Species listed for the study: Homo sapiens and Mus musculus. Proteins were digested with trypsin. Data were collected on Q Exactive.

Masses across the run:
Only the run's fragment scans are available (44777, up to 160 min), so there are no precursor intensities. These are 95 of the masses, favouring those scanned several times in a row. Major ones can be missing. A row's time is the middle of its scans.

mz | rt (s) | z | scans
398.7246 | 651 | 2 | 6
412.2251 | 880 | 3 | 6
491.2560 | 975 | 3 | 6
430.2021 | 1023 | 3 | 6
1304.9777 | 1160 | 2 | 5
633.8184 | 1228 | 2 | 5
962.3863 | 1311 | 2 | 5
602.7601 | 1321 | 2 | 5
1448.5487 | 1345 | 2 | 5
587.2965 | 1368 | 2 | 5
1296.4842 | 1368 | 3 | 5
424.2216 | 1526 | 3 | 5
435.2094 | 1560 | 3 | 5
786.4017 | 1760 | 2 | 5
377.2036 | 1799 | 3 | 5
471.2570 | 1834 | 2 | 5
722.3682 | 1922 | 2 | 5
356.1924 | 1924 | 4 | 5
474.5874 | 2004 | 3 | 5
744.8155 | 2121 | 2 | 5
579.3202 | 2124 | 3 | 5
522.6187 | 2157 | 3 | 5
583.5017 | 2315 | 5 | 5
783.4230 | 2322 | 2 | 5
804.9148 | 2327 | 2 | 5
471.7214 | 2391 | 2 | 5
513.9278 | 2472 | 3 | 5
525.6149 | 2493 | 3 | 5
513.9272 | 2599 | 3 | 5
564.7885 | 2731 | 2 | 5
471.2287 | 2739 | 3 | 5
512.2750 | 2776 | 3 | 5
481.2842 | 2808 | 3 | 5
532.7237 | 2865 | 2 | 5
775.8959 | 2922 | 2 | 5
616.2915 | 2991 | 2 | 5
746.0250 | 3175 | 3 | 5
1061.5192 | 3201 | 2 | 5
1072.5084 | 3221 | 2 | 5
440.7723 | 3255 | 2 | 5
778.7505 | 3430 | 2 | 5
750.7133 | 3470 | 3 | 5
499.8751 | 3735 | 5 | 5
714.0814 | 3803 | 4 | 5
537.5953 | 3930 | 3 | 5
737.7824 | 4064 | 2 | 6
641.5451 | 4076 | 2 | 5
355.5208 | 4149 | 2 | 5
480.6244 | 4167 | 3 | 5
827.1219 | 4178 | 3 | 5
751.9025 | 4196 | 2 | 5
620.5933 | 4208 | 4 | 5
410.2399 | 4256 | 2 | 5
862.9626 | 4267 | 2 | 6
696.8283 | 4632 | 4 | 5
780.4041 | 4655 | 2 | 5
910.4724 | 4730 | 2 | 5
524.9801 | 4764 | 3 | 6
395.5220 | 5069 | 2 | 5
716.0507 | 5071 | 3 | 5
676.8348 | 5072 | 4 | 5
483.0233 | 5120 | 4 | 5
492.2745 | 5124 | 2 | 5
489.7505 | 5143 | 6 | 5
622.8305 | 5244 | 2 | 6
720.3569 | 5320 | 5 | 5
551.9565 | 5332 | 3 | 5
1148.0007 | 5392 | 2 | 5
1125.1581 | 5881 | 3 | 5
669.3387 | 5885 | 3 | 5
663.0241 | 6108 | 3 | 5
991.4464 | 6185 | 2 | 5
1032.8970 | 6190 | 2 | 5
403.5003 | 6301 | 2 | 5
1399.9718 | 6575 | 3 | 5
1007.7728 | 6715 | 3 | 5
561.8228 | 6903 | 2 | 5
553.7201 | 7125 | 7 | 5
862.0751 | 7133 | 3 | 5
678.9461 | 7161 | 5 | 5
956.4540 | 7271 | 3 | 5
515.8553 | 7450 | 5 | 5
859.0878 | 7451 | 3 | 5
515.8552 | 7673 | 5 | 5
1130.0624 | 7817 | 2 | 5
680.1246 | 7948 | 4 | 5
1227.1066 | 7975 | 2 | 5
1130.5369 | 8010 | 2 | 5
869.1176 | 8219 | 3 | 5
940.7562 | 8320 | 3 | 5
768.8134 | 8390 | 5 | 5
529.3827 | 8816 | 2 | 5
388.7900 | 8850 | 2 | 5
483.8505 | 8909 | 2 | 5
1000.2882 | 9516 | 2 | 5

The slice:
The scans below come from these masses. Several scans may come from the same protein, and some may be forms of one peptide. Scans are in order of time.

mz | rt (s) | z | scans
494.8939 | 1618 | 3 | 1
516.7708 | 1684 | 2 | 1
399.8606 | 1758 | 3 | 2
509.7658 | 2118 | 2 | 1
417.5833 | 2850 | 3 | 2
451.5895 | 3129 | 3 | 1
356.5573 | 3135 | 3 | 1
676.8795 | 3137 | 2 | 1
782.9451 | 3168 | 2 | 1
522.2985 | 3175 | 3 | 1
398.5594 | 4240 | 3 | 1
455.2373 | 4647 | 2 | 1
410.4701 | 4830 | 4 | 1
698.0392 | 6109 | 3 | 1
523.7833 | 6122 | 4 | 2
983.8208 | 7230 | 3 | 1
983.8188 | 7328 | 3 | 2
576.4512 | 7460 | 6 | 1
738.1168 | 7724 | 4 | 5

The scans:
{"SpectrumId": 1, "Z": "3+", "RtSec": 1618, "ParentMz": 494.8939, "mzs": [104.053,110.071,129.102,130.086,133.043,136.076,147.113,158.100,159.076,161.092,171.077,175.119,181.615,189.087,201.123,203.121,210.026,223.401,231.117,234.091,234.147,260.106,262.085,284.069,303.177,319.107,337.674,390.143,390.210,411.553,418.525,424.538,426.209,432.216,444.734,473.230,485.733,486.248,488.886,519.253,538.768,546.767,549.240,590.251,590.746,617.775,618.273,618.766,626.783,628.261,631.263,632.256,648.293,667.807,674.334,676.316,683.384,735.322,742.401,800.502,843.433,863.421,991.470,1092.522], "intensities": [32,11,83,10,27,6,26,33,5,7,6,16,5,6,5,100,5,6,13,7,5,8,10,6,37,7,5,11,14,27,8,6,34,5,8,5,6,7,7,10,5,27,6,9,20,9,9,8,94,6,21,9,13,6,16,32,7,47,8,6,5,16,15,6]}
Peak annotations: 175.119 y1; 390.210 y3; 519.253 y4; 648.293 y5; 735.322 y6; 863.421 y7; 432.216 y7++; 991.470 y9; 1092.522 y10; 546.767 y10++; 626.783 y11++; 676.316 y12++; 231.117 b2; 631.263 y5-NH3; 617.775 y11-H2O++; 618.273 y11-NH3++; 667.807 y12-NH3++; 203.121 a2; 488.886 precursor-H2O+++; 159.076 TG internal; 234.091 C(+57.02)T-CO internal; 260.106 VC(+57.02) internal; 262.085 C(+57.02)T internal; 319.107 C(+57.02)TG internal; 390.143 C(+57.02)TGA internal; 104.053 imm(M); 133.043 imm(C(cam))
Interpretation: MVC(+57.02)TGAKSEEQSR
P(correct): 99%
Source protein: TATA-box-binding protein (TBP, P20226, Homo sapiens) (or a close relative)

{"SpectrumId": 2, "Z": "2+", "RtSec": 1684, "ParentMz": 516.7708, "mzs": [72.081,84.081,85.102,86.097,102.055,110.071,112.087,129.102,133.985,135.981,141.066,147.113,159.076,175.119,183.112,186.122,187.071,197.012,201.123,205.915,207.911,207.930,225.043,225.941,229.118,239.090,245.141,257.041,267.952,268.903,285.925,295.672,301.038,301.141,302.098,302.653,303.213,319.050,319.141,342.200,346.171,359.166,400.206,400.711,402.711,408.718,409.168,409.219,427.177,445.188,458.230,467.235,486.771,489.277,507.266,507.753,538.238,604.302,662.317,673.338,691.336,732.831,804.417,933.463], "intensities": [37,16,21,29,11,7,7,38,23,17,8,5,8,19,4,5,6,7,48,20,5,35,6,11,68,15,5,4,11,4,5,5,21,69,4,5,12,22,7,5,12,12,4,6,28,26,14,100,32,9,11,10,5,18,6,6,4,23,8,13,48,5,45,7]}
Peak annotations: no ion series assigned
Interpretation: no confident match

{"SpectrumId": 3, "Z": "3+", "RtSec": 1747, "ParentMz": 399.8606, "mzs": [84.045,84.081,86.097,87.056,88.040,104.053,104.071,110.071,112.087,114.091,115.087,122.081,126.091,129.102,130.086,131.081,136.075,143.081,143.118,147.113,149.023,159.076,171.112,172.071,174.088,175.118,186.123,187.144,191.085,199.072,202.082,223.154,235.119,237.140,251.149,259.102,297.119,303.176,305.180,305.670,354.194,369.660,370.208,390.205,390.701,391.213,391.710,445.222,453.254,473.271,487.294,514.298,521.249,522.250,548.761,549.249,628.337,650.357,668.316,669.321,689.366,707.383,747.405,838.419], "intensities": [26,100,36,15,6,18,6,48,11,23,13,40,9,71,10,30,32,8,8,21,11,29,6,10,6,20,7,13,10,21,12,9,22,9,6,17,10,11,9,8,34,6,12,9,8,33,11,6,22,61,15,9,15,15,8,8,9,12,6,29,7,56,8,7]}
Peak annotations: 147.113 y1; 305.180 y3; 473.271 y5; 237.140 y5++; 305.670 y6++; 707.383 y7; 354.194 y7++; 838.419 y8; 548.761 y11++; 159.076 b2; 129.102 y1-H2O; 130.086 y1-NH3; 186.123 y2-H2O; 689.366 y7-H2O; 131.081 a2; 259.102 GNS internal; 84.081 imm(K-NH3); 87.056 imm(N); 104.053 imm(M); 110.071 imm(H)
Interpretation: TGNSMPHPATGK
P(correct): 99%
Source protein: Treacle protein (TCOF1, Q13428, Homo sapiens)

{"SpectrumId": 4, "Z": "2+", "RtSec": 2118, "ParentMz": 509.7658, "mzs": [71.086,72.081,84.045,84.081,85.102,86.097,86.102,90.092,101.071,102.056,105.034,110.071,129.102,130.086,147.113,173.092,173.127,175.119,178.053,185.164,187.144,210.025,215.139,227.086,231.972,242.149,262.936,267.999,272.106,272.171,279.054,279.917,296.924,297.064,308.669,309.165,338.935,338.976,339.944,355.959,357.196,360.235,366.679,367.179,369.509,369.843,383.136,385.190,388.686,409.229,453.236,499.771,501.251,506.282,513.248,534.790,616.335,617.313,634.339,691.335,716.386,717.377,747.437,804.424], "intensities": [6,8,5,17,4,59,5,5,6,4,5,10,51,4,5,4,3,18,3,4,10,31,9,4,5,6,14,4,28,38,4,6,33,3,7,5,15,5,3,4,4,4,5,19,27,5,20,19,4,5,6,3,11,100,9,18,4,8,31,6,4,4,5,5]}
Peak annotations: 175.119 y1; 272.171 y2; 409.229 y3; 506.282 y4; 634.339 y5; 272.106 b2; 385.190 b3; 513.248 b4; 617.313 y5-NH3; 367.179 b3-H2O; 357.196 a3; 501.251 precursor-NH3++; 242.149 IQ internal; 84.045 imm(Q-NH3); 84.081 imm(K-NH3); 86.097 imm(L/I); 101.071 imm(Q); 110.071 imm(H)
Interpretation: C(+39.99)KIQPHPR
P(correct): 75%
Alternatives: something else [25%]
Source protein: Bifunctional glutamate/proline--tRNA ligase (EPRS1, P07814, Homo sapiens), if the peptide is right

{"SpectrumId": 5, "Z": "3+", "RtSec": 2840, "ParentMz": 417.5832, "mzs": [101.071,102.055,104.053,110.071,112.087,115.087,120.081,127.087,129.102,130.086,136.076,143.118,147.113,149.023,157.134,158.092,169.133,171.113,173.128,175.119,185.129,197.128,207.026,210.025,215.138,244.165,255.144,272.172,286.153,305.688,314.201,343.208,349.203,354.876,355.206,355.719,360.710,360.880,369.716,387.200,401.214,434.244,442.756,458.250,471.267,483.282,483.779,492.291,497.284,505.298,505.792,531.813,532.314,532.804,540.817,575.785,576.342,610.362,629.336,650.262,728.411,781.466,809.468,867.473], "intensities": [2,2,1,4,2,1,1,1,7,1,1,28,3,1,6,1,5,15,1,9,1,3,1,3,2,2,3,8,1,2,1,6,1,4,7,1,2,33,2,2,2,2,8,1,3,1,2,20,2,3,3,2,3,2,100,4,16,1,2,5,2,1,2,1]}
Peak annotations: 175.119 y1; 272.172 y2; 343.208 y3; 471.267 y4; 629.336 y6; 728.411 y7; 442.756 y8++; 492.291 y9++; 540.817 y10++; 360.880 y10+++; 171.113 b2; 158.092 y1-NH3; 255.144 y2-NH3; 867.473 y8-NH3; 434.244 y8-NH3++; 483.282 y9-H2O++; 483.779 y9-NH3++; 531.813 y10-H2O++; 143.118 a2; 169.133 PV-CO internal; 197.128 PV internal; 610.362 PVRVGT internal; 101.071 imm(Q); 112.087 imm(R-NH3)
Interpretation: VAPVRVGTQAPR
P(correct): 99%
Source protein: Treacle protein (TCOF1, Q13428, Homo sapiens)

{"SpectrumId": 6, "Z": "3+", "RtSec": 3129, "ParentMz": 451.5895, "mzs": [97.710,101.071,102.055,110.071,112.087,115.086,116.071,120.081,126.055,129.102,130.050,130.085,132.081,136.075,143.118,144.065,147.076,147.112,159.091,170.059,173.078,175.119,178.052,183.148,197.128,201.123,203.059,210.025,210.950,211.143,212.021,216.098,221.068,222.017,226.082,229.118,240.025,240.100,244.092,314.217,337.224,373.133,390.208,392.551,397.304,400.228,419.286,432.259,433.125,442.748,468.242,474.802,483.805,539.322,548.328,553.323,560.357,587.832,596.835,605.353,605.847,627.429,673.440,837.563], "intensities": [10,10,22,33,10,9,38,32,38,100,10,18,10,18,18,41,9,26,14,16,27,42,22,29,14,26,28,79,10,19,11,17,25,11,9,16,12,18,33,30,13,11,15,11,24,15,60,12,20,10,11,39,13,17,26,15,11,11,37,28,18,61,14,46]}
Peak annotations: 175.119 y1; 627.429 y5; 314.217 y5++; 837.563 y7; 419.286 y7++; 483.805 y8++; 548.328 y9++; 605.353 y10++; 144.065 b1; 474.802 y8-H2O++; 539.322 y9-H2O++; 596.835 y10-NH3++; 240.100 b2-H2O; 116.071 a1; 373.133 NEE internal; 102.055 imm(E); 112.087 imm(R-NH3)
Interpretation: (+42.01)-TNEEPLPKKVR
P(correct): 99%
Source protein: Pre-mRNA-splicing regulator WTAP (WTAP, Q15007, Homo sapiens)

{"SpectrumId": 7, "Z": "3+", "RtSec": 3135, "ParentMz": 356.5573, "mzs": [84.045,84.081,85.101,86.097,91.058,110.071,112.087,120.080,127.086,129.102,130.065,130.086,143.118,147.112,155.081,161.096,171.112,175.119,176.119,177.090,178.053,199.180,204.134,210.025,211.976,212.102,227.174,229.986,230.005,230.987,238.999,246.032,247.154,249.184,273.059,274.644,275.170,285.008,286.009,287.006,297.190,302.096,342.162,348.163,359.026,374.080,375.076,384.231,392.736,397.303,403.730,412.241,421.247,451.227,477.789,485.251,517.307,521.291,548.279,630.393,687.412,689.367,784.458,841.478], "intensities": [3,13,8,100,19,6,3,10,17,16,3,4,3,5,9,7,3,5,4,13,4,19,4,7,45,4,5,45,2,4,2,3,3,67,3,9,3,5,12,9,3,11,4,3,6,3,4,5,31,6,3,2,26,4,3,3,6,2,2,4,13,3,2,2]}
Peak annotations: 147.112 y1; 204.134 y2; 275.170 y3; 517.307 y5; 630.393 y6; 687.412 y7; 784.458 y8; 392.736 y8++; 421.247 y9++; 477.789 y10++; 227.174 b2; 129.102 y1-H2O; 130.086 y1-NH3; 199.180 a2; 212.102 GPG internal; 84.081 imm(K-NH3); 86.097 imm(L/I)
Interpretation: ILGPGLNKAGK
P(correct): 99%
Source protein: Large ribosomal subunit protein uL1 (RPL10A, P62906, Homo sapiens)

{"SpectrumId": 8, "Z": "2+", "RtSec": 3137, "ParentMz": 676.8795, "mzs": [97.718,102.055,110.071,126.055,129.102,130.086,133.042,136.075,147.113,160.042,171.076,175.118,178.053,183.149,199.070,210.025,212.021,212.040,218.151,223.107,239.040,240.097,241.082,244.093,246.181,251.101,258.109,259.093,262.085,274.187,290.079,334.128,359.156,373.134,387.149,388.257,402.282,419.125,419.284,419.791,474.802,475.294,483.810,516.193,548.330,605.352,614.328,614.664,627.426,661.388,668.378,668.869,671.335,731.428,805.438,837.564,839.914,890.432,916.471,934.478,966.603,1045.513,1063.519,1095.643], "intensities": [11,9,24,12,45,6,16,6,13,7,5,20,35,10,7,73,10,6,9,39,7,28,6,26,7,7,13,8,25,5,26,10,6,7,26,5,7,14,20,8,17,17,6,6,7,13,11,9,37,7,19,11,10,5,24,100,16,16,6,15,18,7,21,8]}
The same neutral mass as scan 6, at another charge and at about the same time. Recurring here: that scan's y1, y5, y7, y7++, y8++, y9++ and y10++.
Peak annotations: 175.118 y1; 274.187 y2; 402.282 y3; 627.426 y5; 837.564 y7; 419.284 y7++; 966.603 y8; 483.810 y8++; 1095.643 y9; 548.330 y9++; 605.352 y10++; 258.109 b2; 387.149 b3; 516.193 b4; 474.802 y8-H2O++; 475.294 y8-NH3++; 240.097 b2-H2O; 241.082 b2-NH3; 359.156 a3; 668.378 precursor-NH3++; 373.134 NEE internal; 102.055 imm(E)
Interpretation: (+42.01)-TNEEPLPKKVR
P(correct): 99%
Source protein: Pre-mRNA-splicing regulator WTAP (WTAP, Q15007, Homo sapiens)

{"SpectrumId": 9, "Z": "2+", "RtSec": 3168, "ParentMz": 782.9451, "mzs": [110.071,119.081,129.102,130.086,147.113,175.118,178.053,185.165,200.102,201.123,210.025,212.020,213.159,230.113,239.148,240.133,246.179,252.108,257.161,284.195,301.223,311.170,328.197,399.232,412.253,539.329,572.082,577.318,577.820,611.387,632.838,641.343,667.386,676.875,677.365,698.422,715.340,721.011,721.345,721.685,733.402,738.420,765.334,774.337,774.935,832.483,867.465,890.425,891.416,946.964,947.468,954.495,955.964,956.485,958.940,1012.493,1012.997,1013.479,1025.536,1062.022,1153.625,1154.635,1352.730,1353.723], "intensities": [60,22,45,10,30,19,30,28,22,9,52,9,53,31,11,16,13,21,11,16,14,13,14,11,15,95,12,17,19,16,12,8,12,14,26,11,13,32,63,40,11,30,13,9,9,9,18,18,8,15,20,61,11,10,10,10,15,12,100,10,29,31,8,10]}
Peak annotations: 175.118 y1; 539.329 y5; 667.386 y6; 738.420 y7; 867.465 y8; 954.495 y9; 1025.536 y10; 1153.625 y11; 577.318 y11++; 641.343 y12++; 1352.730 y13; 676.875 y13++; 733.402 y14++; 213.159 b2; 284.195 b3; 412.253 b4; 611.387 b6; 698.422 b7; 328.197 y3-NH3; 632.838 y12-NH3++; 185.165 a2; 200.102 AQ internal; 257.161 QK internal; 399.232 AQKA internal; 577.820 y11++ iso1; 1154.635 y11 iso1; 1353.723 y13 iso1
Interpretation: VLAQKASEAQPPVAR
P(correct): 99%
Source protein: Treacle protein (TCOF1, Q13428, Homo sapiens)

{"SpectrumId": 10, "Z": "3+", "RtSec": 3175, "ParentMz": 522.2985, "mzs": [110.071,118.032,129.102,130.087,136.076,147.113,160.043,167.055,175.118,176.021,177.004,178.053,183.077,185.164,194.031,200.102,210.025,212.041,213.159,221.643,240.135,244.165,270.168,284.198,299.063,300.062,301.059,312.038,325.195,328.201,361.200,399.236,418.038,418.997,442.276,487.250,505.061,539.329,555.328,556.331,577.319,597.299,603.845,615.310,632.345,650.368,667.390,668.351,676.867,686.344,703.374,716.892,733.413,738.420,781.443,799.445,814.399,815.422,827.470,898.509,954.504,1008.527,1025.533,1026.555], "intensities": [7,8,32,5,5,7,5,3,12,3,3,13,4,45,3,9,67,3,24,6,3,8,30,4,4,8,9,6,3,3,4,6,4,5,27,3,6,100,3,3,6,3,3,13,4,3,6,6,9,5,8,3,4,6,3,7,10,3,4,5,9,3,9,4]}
Same neutral mass as scan 9, at another charge and at about the same time. Recurring here: that scan's y5, y6, y7, y9, y10, y11++, y13++ and y14++.
Peak annotations: 175.118 y1; 442.276 y4; 221.643 y4++; 539.329 y5; 270.168 y5++; 667.390 y6; 738.420 y7; 954.504 y9; 1025.533 y10; 577.319 y11++; 676.867 y13++; 733.413 y14++; 213.159 b2; 284.198 b3; 827.470 b8; 898.509 b9; 1026.555 b10; 328.201 y3-NH3; 650.368 y6-NH3; 361.200 y7-NH3++; 632.345 y12-H2O++; 668.351 y13-NH3++; 1008.527 b10-H2O; 185.164 a2; 200.102 AQ internal; 399.236 AQKA internal
Interpretation: VLAQKASEAQPPVAR
P(correct): 99%
Source protein: Treacle protein (TCOF1, Q13428, Homo sapiens)

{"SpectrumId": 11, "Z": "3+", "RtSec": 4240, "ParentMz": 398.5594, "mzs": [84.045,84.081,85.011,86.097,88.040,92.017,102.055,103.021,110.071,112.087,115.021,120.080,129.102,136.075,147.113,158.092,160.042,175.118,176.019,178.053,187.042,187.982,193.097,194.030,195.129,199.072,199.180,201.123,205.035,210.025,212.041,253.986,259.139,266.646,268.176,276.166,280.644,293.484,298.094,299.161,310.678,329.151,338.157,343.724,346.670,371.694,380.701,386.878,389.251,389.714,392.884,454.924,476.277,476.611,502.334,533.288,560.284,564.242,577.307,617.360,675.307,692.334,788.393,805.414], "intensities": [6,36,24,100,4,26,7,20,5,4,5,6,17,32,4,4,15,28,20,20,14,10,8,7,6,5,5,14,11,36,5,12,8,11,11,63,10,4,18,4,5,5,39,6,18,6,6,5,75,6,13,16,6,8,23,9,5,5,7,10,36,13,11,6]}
Peak annotations: 175.118 y1; 276.166 y2; 389.251 y3; 195.129 y3++; 502.334 y4; 617.360 y5; 533.288 y8++; 577.307 b4; 692.334 b5; 346.670 b5++; 805.414 b6; 158.092 y1-NH3; 259.139 y2-NH3; 268.176 b2-NH3; 560.284 b4-NH3; 280.644 b4-NH3++; 675.307 b5-NH3; 338.157 b5-NH3++; 788.393 b6-NH3; 392.884 precursor-NH3+++; 564.242 RYED internal; 84.045 imm(E-H2O); 84.081 imm(K-NH3); 86.097 imm(L/I); 88.040 imm(D); 102.055 imm(E); 112.087 imm(R-NH3); 136.075 imm(Y)
Interpretation: KRYEDLLTR
P(correct): 99%
Source protein: Growth/differentiation factor 15 (GDF15, Q99988, Homo sapiens)

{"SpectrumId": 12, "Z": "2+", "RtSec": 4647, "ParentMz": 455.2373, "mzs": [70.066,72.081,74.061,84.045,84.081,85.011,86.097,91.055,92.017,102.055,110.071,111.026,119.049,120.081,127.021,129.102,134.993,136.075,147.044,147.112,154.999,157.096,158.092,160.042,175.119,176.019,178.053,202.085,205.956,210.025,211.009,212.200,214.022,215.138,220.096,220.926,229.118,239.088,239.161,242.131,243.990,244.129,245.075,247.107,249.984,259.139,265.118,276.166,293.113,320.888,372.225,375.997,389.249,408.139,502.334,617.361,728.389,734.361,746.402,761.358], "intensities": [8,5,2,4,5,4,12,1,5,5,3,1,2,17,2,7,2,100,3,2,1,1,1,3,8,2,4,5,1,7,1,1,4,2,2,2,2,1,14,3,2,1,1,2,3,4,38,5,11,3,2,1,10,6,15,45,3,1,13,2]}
Against scan 11, this peptide measures about 284.20 Da lighter. The peaks in common include scan 11's y1, y2, y3, y4 and y5. Shifted by that mass: scan 11's b4 to 293.113 (b2 here), b5 to 408.139 (b3 here).
Peak annotations: 175.119 y1; 276.166 y2; 389.249 y3; 502.334 y4; 617.361 y5; 746.402 y6; 293.113 b2; 408.139 b3; 158.092 y1-NH3; 259.139 y2-NH3; 372.225 y3-NH3; 728.389 y6-H2O; 265.118 a2; 215.138 LT internal; 229.118 DL internal; 245.075 ED internal; 74.061 imm(T); 84.045 imm(E-H2O); 86.097 imm(L/I); 102.055 imm(E); 136.075 imm(Y)
Interpretation: YEDLLTR
P(correct): 99%
Source protein: Growth/differentiation factor 15 (GDF15, Q99988, Homo sapiens)

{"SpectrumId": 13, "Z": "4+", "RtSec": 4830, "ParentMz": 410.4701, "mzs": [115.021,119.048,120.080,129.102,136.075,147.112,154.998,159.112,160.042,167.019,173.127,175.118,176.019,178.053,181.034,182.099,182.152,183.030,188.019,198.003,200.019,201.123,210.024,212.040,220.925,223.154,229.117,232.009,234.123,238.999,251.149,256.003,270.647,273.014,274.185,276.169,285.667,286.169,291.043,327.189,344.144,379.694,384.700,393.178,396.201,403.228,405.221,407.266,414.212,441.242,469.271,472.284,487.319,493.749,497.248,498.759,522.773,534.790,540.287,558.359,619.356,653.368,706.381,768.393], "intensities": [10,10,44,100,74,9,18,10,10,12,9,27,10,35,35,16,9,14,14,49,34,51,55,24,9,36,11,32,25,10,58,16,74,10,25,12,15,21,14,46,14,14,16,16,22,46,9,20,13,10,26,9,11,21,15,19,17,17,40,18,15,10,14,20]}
Peak annotations: 175.118 y1; 274.185 y2; 403.228 y3; 540.287 y4; 270.647 y4++; 653.368 y5; 327.189 y5++; 768.393 y6; 384.700 y6++; 441.242 y7++; 498.759 y8++; 251.149 b2; 414.212 b3; 379.694 b6++; 493.749 b8++; 396.201 b3-H2O; 497.248 b4-H2O; 223.154 a2; 344.144 DID internal; 136.075 imm(Y)
Interpretation: HLYTKDIDIHEVR
P(correct): 99%
Source protein: Heterogeneous nuclear ribonucleoprotein U (HNRNPU, Q00839, Homo sapiens)

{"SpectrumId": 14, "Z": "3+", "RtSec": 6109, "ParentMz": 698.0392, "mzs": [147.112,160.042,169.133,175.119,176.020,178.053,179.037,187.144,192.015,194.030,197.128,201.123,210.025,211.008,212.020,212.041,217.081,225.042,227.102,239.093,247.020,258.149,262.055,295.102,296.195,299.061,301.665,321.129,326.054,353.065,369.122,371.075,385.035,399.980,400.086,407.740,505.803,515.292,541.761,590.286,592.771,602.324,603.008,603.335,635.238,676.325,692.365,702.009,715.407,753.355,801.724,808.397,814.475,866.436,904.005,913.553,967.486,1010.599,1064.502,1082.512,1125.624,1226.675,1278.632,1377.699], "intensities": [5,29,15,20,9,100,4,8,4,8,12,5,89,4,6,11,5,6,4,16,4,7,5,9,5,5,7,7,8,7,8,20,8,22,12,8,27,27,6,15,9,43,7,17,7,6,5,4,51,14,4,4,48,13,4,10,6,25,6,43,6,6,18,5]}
Peak annotations: 175.119 y1; 515.292 y4; 258.149 y4++; 602.324 y5; 301.665 y5++; 715.407 y6; 814.475 y7; 407.740 y7++; 1010.599 y9; 505.803 y9++; 1125.624 y10; 1226.675 y11; 753.355 b6; 866.436 b7; 967.486 b8; 1082.512 b9; 541.761 b9++; 590.286 b10++; 1278.632 b11; 1377.699 b12; 1064.502 b9-H2O; 692.365 precursor-NH3+++; 169.133 PV-CO internal; 197.128 PV internal; 201.123 LS internal; 217.081 TD internal; 296.195 PVV internal
Interpretation: KYEQGFITDPVVLSPKDR
P(correct): 99%
Source protein: Inosine-5'-monophosphate dehydrogenase 2 (IMPDH2, P12268, Homo sapiens)

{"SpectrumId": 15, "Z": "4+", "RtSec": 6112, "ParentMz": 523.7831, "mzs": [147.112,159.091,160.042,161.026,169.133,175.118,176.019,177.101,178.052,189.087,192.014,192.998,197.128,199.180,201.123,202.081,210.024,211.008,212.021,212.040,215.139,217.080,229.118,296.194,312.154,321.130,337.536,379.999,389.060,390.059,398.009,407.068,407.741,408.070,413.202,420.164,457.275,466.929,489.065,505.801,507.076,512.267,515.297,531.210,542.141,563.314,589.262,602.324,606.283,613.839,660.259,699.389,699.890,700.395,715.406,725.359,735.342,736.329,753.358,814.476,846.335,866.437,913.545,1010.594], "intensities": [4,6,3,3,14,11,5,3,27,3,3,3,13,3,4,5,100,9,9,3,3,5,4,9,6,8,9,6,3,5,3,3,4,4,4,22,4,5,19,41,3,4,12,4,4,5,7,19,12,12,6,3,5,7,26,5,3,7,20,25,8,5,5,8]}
Same neutral mass as scan 14, at another charge and at about the same time. The peaks in common include scan 14's y1, y4, y5, y6, y7, y7++, y9 and y9++.
Peak annotations: 175.118 y1; 515.297 y4; 602.324 y5; 715.406 y6; 814.476 y7; 407.741 y7++; 913.545 y8; 457.275 y8++; 1010.594 y9; 505.801 y9++; 337.536 y9+++; 563.314 y10++; 613.839 y11++; 606.283 b5; 753.358 b6; 866.437 b7; 589.262 b5-NH3; 735.342 b6-H2O; 736.329 b6-NH3; 725.359 a6; 296.194 PVV internal; 312.154 DPV internal; 413.202 TDPV internal
Interpretation: KYEQGFITDPVVLSPKDR
P(correct): 99%
Source protein: Inosine-5'-monophosphate dehydrogenase 2 (IMPDH2, P12268, Homo sapiens)

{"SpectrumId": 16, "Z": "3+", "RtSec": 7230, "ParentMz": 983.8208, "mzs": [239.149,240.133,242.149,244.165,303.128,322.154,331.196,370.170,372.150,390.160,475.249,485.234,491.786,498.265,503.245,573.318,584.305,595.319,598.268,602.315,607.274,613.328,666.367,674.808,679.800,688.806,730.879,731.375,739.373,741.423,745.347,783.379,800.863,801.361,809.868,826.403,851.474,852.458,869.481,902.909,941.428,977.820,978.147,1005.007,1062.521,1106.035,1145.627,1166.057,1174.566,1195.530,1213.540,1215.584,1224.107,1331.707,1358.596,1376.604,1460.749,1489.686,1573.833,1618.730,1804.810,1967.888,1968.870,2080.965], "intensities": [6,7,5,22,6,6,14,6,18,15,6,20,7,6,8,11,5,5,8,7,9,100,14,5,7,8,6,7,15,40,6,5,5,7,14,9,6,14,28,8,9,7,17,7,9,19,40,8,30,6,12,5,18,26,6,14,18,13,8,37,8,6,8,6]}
Peak annotations: 244.165 y2; 331.196 y3; 613.328 y6; 741.423 y7; 869.481 y8; 491.786 y9++; 1145.627 y10; 573.318 y10++; 1331.707 y11; 1460.749 y12; 730.879 y12++; 1573.833 y13; 1005.007 y17++; 303.128 b3; 390.160 b4; 503.245 b5; 602.315 b6; 739.373 b7; 826.403 b8; 498.265 y5-H2O; 595.319 y6-H2O; 851.474 y8-H2O; 852.458 y8-NH3; 372.150 b4-H2O; 485.234 b5-H2O; 584.305 b6-H2O; 1195.530 b12-NH3; 598.268 b12-NH3++; 1358.596 b13-NH3; 679.800 b13-NH3++; 800.863 b15-NH3++; 475.249 a5; 977.820 precursor-NH3+++; 242.149 LQ internal; 370.170 PGQS internal; 731.375 y12++ iso1; 801.361 b15-NH3++ iso1; 978.147 precursor-NH3+++ iso1
Interpretation: SSQSIVHSNGNTYLEWYLQKPGQSPK picked at isotope +1
P(correct): 90%
Source protein: IgE L chain kappa (A0A0D5ZY64, Mus musculus)

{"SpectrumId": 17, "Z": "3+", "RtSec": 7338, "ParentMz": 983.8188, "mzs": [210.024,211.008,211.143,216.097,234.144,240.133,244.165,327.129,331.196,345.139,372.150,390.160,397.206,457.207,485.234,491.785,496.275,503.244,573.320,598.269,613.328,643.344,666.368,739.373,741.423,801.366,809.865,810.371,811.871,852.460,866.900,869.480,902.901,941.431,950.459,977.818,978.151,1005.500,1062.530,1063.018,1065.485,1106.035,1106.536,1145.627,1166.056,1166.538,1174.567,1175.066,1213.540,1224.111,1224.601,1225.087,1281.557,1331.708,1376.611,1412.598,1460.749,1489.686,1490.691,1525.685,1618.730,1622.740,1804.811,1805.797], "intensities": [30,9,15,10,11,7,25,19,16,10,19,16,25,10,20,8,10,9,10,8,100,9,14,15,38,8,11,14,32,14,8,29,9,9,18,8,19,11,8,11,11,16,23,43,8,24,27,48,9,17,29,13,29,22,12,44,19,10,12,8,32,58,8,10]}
Peak annotations: 244.165 y2; 331.196 y3; 613.328 y6; 741.423 y7; 869.480 y8; 491.785 y9++; 1145.627 y10; 573.320 y10++; 1331.708 y11; 1460.749 y12; 390.160 b4; 503.244 b5; 739.373 b7; 852.460 y8-NH3; 372.150 b4-H2O; 485.234 b5-H2O; 598.269 b12-NH3++; 977.818 precursor-NH3+++; 978.151 precursor-NH3+++ iso1
Interpretation: SSQSIVHSNGNTYLEWYLQKPGQSPK picked at isotope +1
P(correct): 90%
Source protein: IgE L chain kappa (A0A0D5ZY64, Mus musculus)

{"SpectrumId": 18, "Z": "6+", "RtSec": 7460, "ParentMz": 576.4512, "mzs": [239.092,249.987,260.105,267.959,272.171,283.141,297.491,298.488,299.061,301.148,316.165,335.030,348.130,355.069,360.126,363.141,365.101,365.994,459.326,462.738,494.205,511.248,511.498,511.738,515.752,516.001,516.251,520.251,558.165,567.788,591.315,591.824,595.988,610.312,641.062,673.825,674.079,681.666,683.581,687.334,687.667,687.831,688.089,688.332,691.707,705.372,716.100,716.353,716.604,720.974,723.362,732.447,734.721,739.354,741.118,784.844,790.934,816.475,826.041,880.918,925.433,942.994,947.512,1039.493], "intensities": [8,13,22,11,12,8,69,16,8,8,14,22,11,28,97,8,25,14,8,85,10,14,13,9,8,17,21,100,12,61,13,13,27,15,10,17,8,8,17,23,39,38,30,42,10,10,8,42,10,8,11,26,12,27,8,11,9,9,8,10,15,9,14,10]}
Peak annotations: 459.326 y4; 816.475 y7; 947.512 y8; 591.315 y10++; 705.372 y12++; 494.205 b4; 316.165 b3-H2O
Interpretation: FSVC(+57.02)VLGDQQHC(+57.02)DEAKAVDIPHMDIEALKK
P(correct): 60%
Alternatives: something else [40%]
Source protein: Large ribosomal subunit protein uL1 (RPL10A, P62906, Homo sapiens), if the peptide is right

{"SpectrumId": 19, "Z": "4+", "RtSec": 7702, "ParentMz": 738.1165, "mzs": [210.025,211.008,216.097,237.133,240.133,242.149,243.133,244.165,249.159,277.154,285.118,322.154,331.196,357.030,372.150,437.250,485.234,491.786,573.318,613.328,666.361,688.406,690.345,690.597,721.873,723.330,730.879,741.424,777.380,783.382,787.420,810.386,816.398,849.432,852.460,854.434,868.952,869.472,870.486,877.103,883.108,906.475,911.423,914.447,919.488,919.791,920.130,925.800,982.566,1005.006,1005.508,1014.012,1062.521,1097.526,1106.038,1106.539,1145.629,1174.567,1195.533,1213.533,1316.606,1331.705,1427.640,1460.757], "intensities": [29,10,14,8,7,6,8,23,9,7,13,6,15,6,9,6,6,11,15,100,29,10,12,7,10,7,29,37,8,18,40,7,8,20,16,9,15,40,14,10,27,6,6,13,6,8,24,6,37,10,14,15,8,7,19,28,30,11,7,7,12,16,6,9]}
Peak annotations: 244.165 y2; 331.196 y3; 613.328 y6; 741.424 y7; 982.566 y9; 491.786 y9++; 1145.629 y10; 573.318 y10++; 1331.705 y11; 666.361 y11++; 1460.757 y12; 730.879 y12++; 787.420 y13++; 868.952 y14++; 1005.006 y17++; 852.460 y8-NH3; 721.873 y12-H2O++; 285.118 b3-H2O; 372.150 b4-H2O; 485.234 b5-H2O; 1195.533 b12-NH3; 216.097 SQ internal; 237.133 VH internal; 242.149 LQ internal; 243.133 LE internal; 249.159 YL-CO internal; 277.154 YL internal; 437.250 SIVH internal; 1005.508 y17++ iso1
Interpretation: SSQSIVHSNGNTYLEWYLQKPGQSPK picked at isotope +1
P(correct): 90%
Source protein: IgE L chain kappa (A0A0D5ZY64, Mus musculus)

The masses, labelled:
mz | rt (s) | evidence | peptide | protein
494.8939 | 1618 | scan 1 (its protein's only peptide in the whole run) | MVC(+57.02)TGAKSEEQSR | TBP (or a close relative) (rests on one peptide)
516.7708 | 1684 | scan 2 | unassigned | -
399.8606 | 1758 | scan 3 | TGNSMPHPATGK | TCOF1
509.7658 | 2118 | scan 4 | C(+39.99)KIQPHPR (uncertain) | EPRS1, if the peptide is right
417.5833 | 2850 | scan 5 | VAPVRVGTQAPR | TCOF1
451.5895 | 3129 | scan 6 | (+42.01)-TNEEPLPKKVR | WTAP
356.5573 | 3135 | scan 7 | ILGPGLNKAGK | RPL10A
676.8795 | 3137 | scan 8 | (+42.01)-TNEEPLPKKVR | WTAP
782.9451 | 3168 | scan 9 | VLAQKASEAQPPVAR | TCOF1
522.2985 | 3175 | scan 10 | VLAQKASEAQPPVAR | TCOF1
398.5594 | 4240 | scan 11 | KRYEDLLTR | GDF15
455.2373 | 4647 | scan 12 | YEDLLTR | GDF15
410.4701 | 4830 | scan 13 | HLYTKDIDIHEVR | HNRNPU
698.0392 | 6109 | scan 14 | KYEQGFITDPVVLSPKDR | IMPDH2
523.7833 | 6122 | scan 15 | KYEQGFITDPVVLSPKDR | IMPDH2
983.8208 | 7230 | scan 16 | SSQSIVHSNGNTYLEWYLQKPGQSPK picked at isotope +1 | IgE L chain kappa (A0A0D5ZY64)
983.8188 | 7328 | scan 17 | SSQSIVHSNGNTYLEWYLQKPGQSPK picked at isotope +1 | IgE L chain kappa (A0A0D5ZY64)
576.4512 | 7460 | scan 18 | FSVC(+57.02)VLGDQQHC(+57.02)DEAKAVDIPHMDIEALKK (uncertain) | RPL10A, if the peptide is right
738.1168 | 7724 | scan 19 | SSQSIVHSNGNTYLEWYLQKPGQSPK picked at isotope +1 | IgE L chain kappa (A0A0D5ZY64)

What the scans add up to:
- Scans 3, 5, 9 and 10: 3 peptides of Treacle protein (TCOF1, Q13428, Homo sapiens). These scans cover residues 135-146, 656-667 and 1079-1093 of its 1488 residues.
- Scans 11 and 12: 2 peptides of Growth/differentiation factor 15 (GDF15, Q99988, Homo sapiens). These scans cover residues 58-66 of its 308 residues.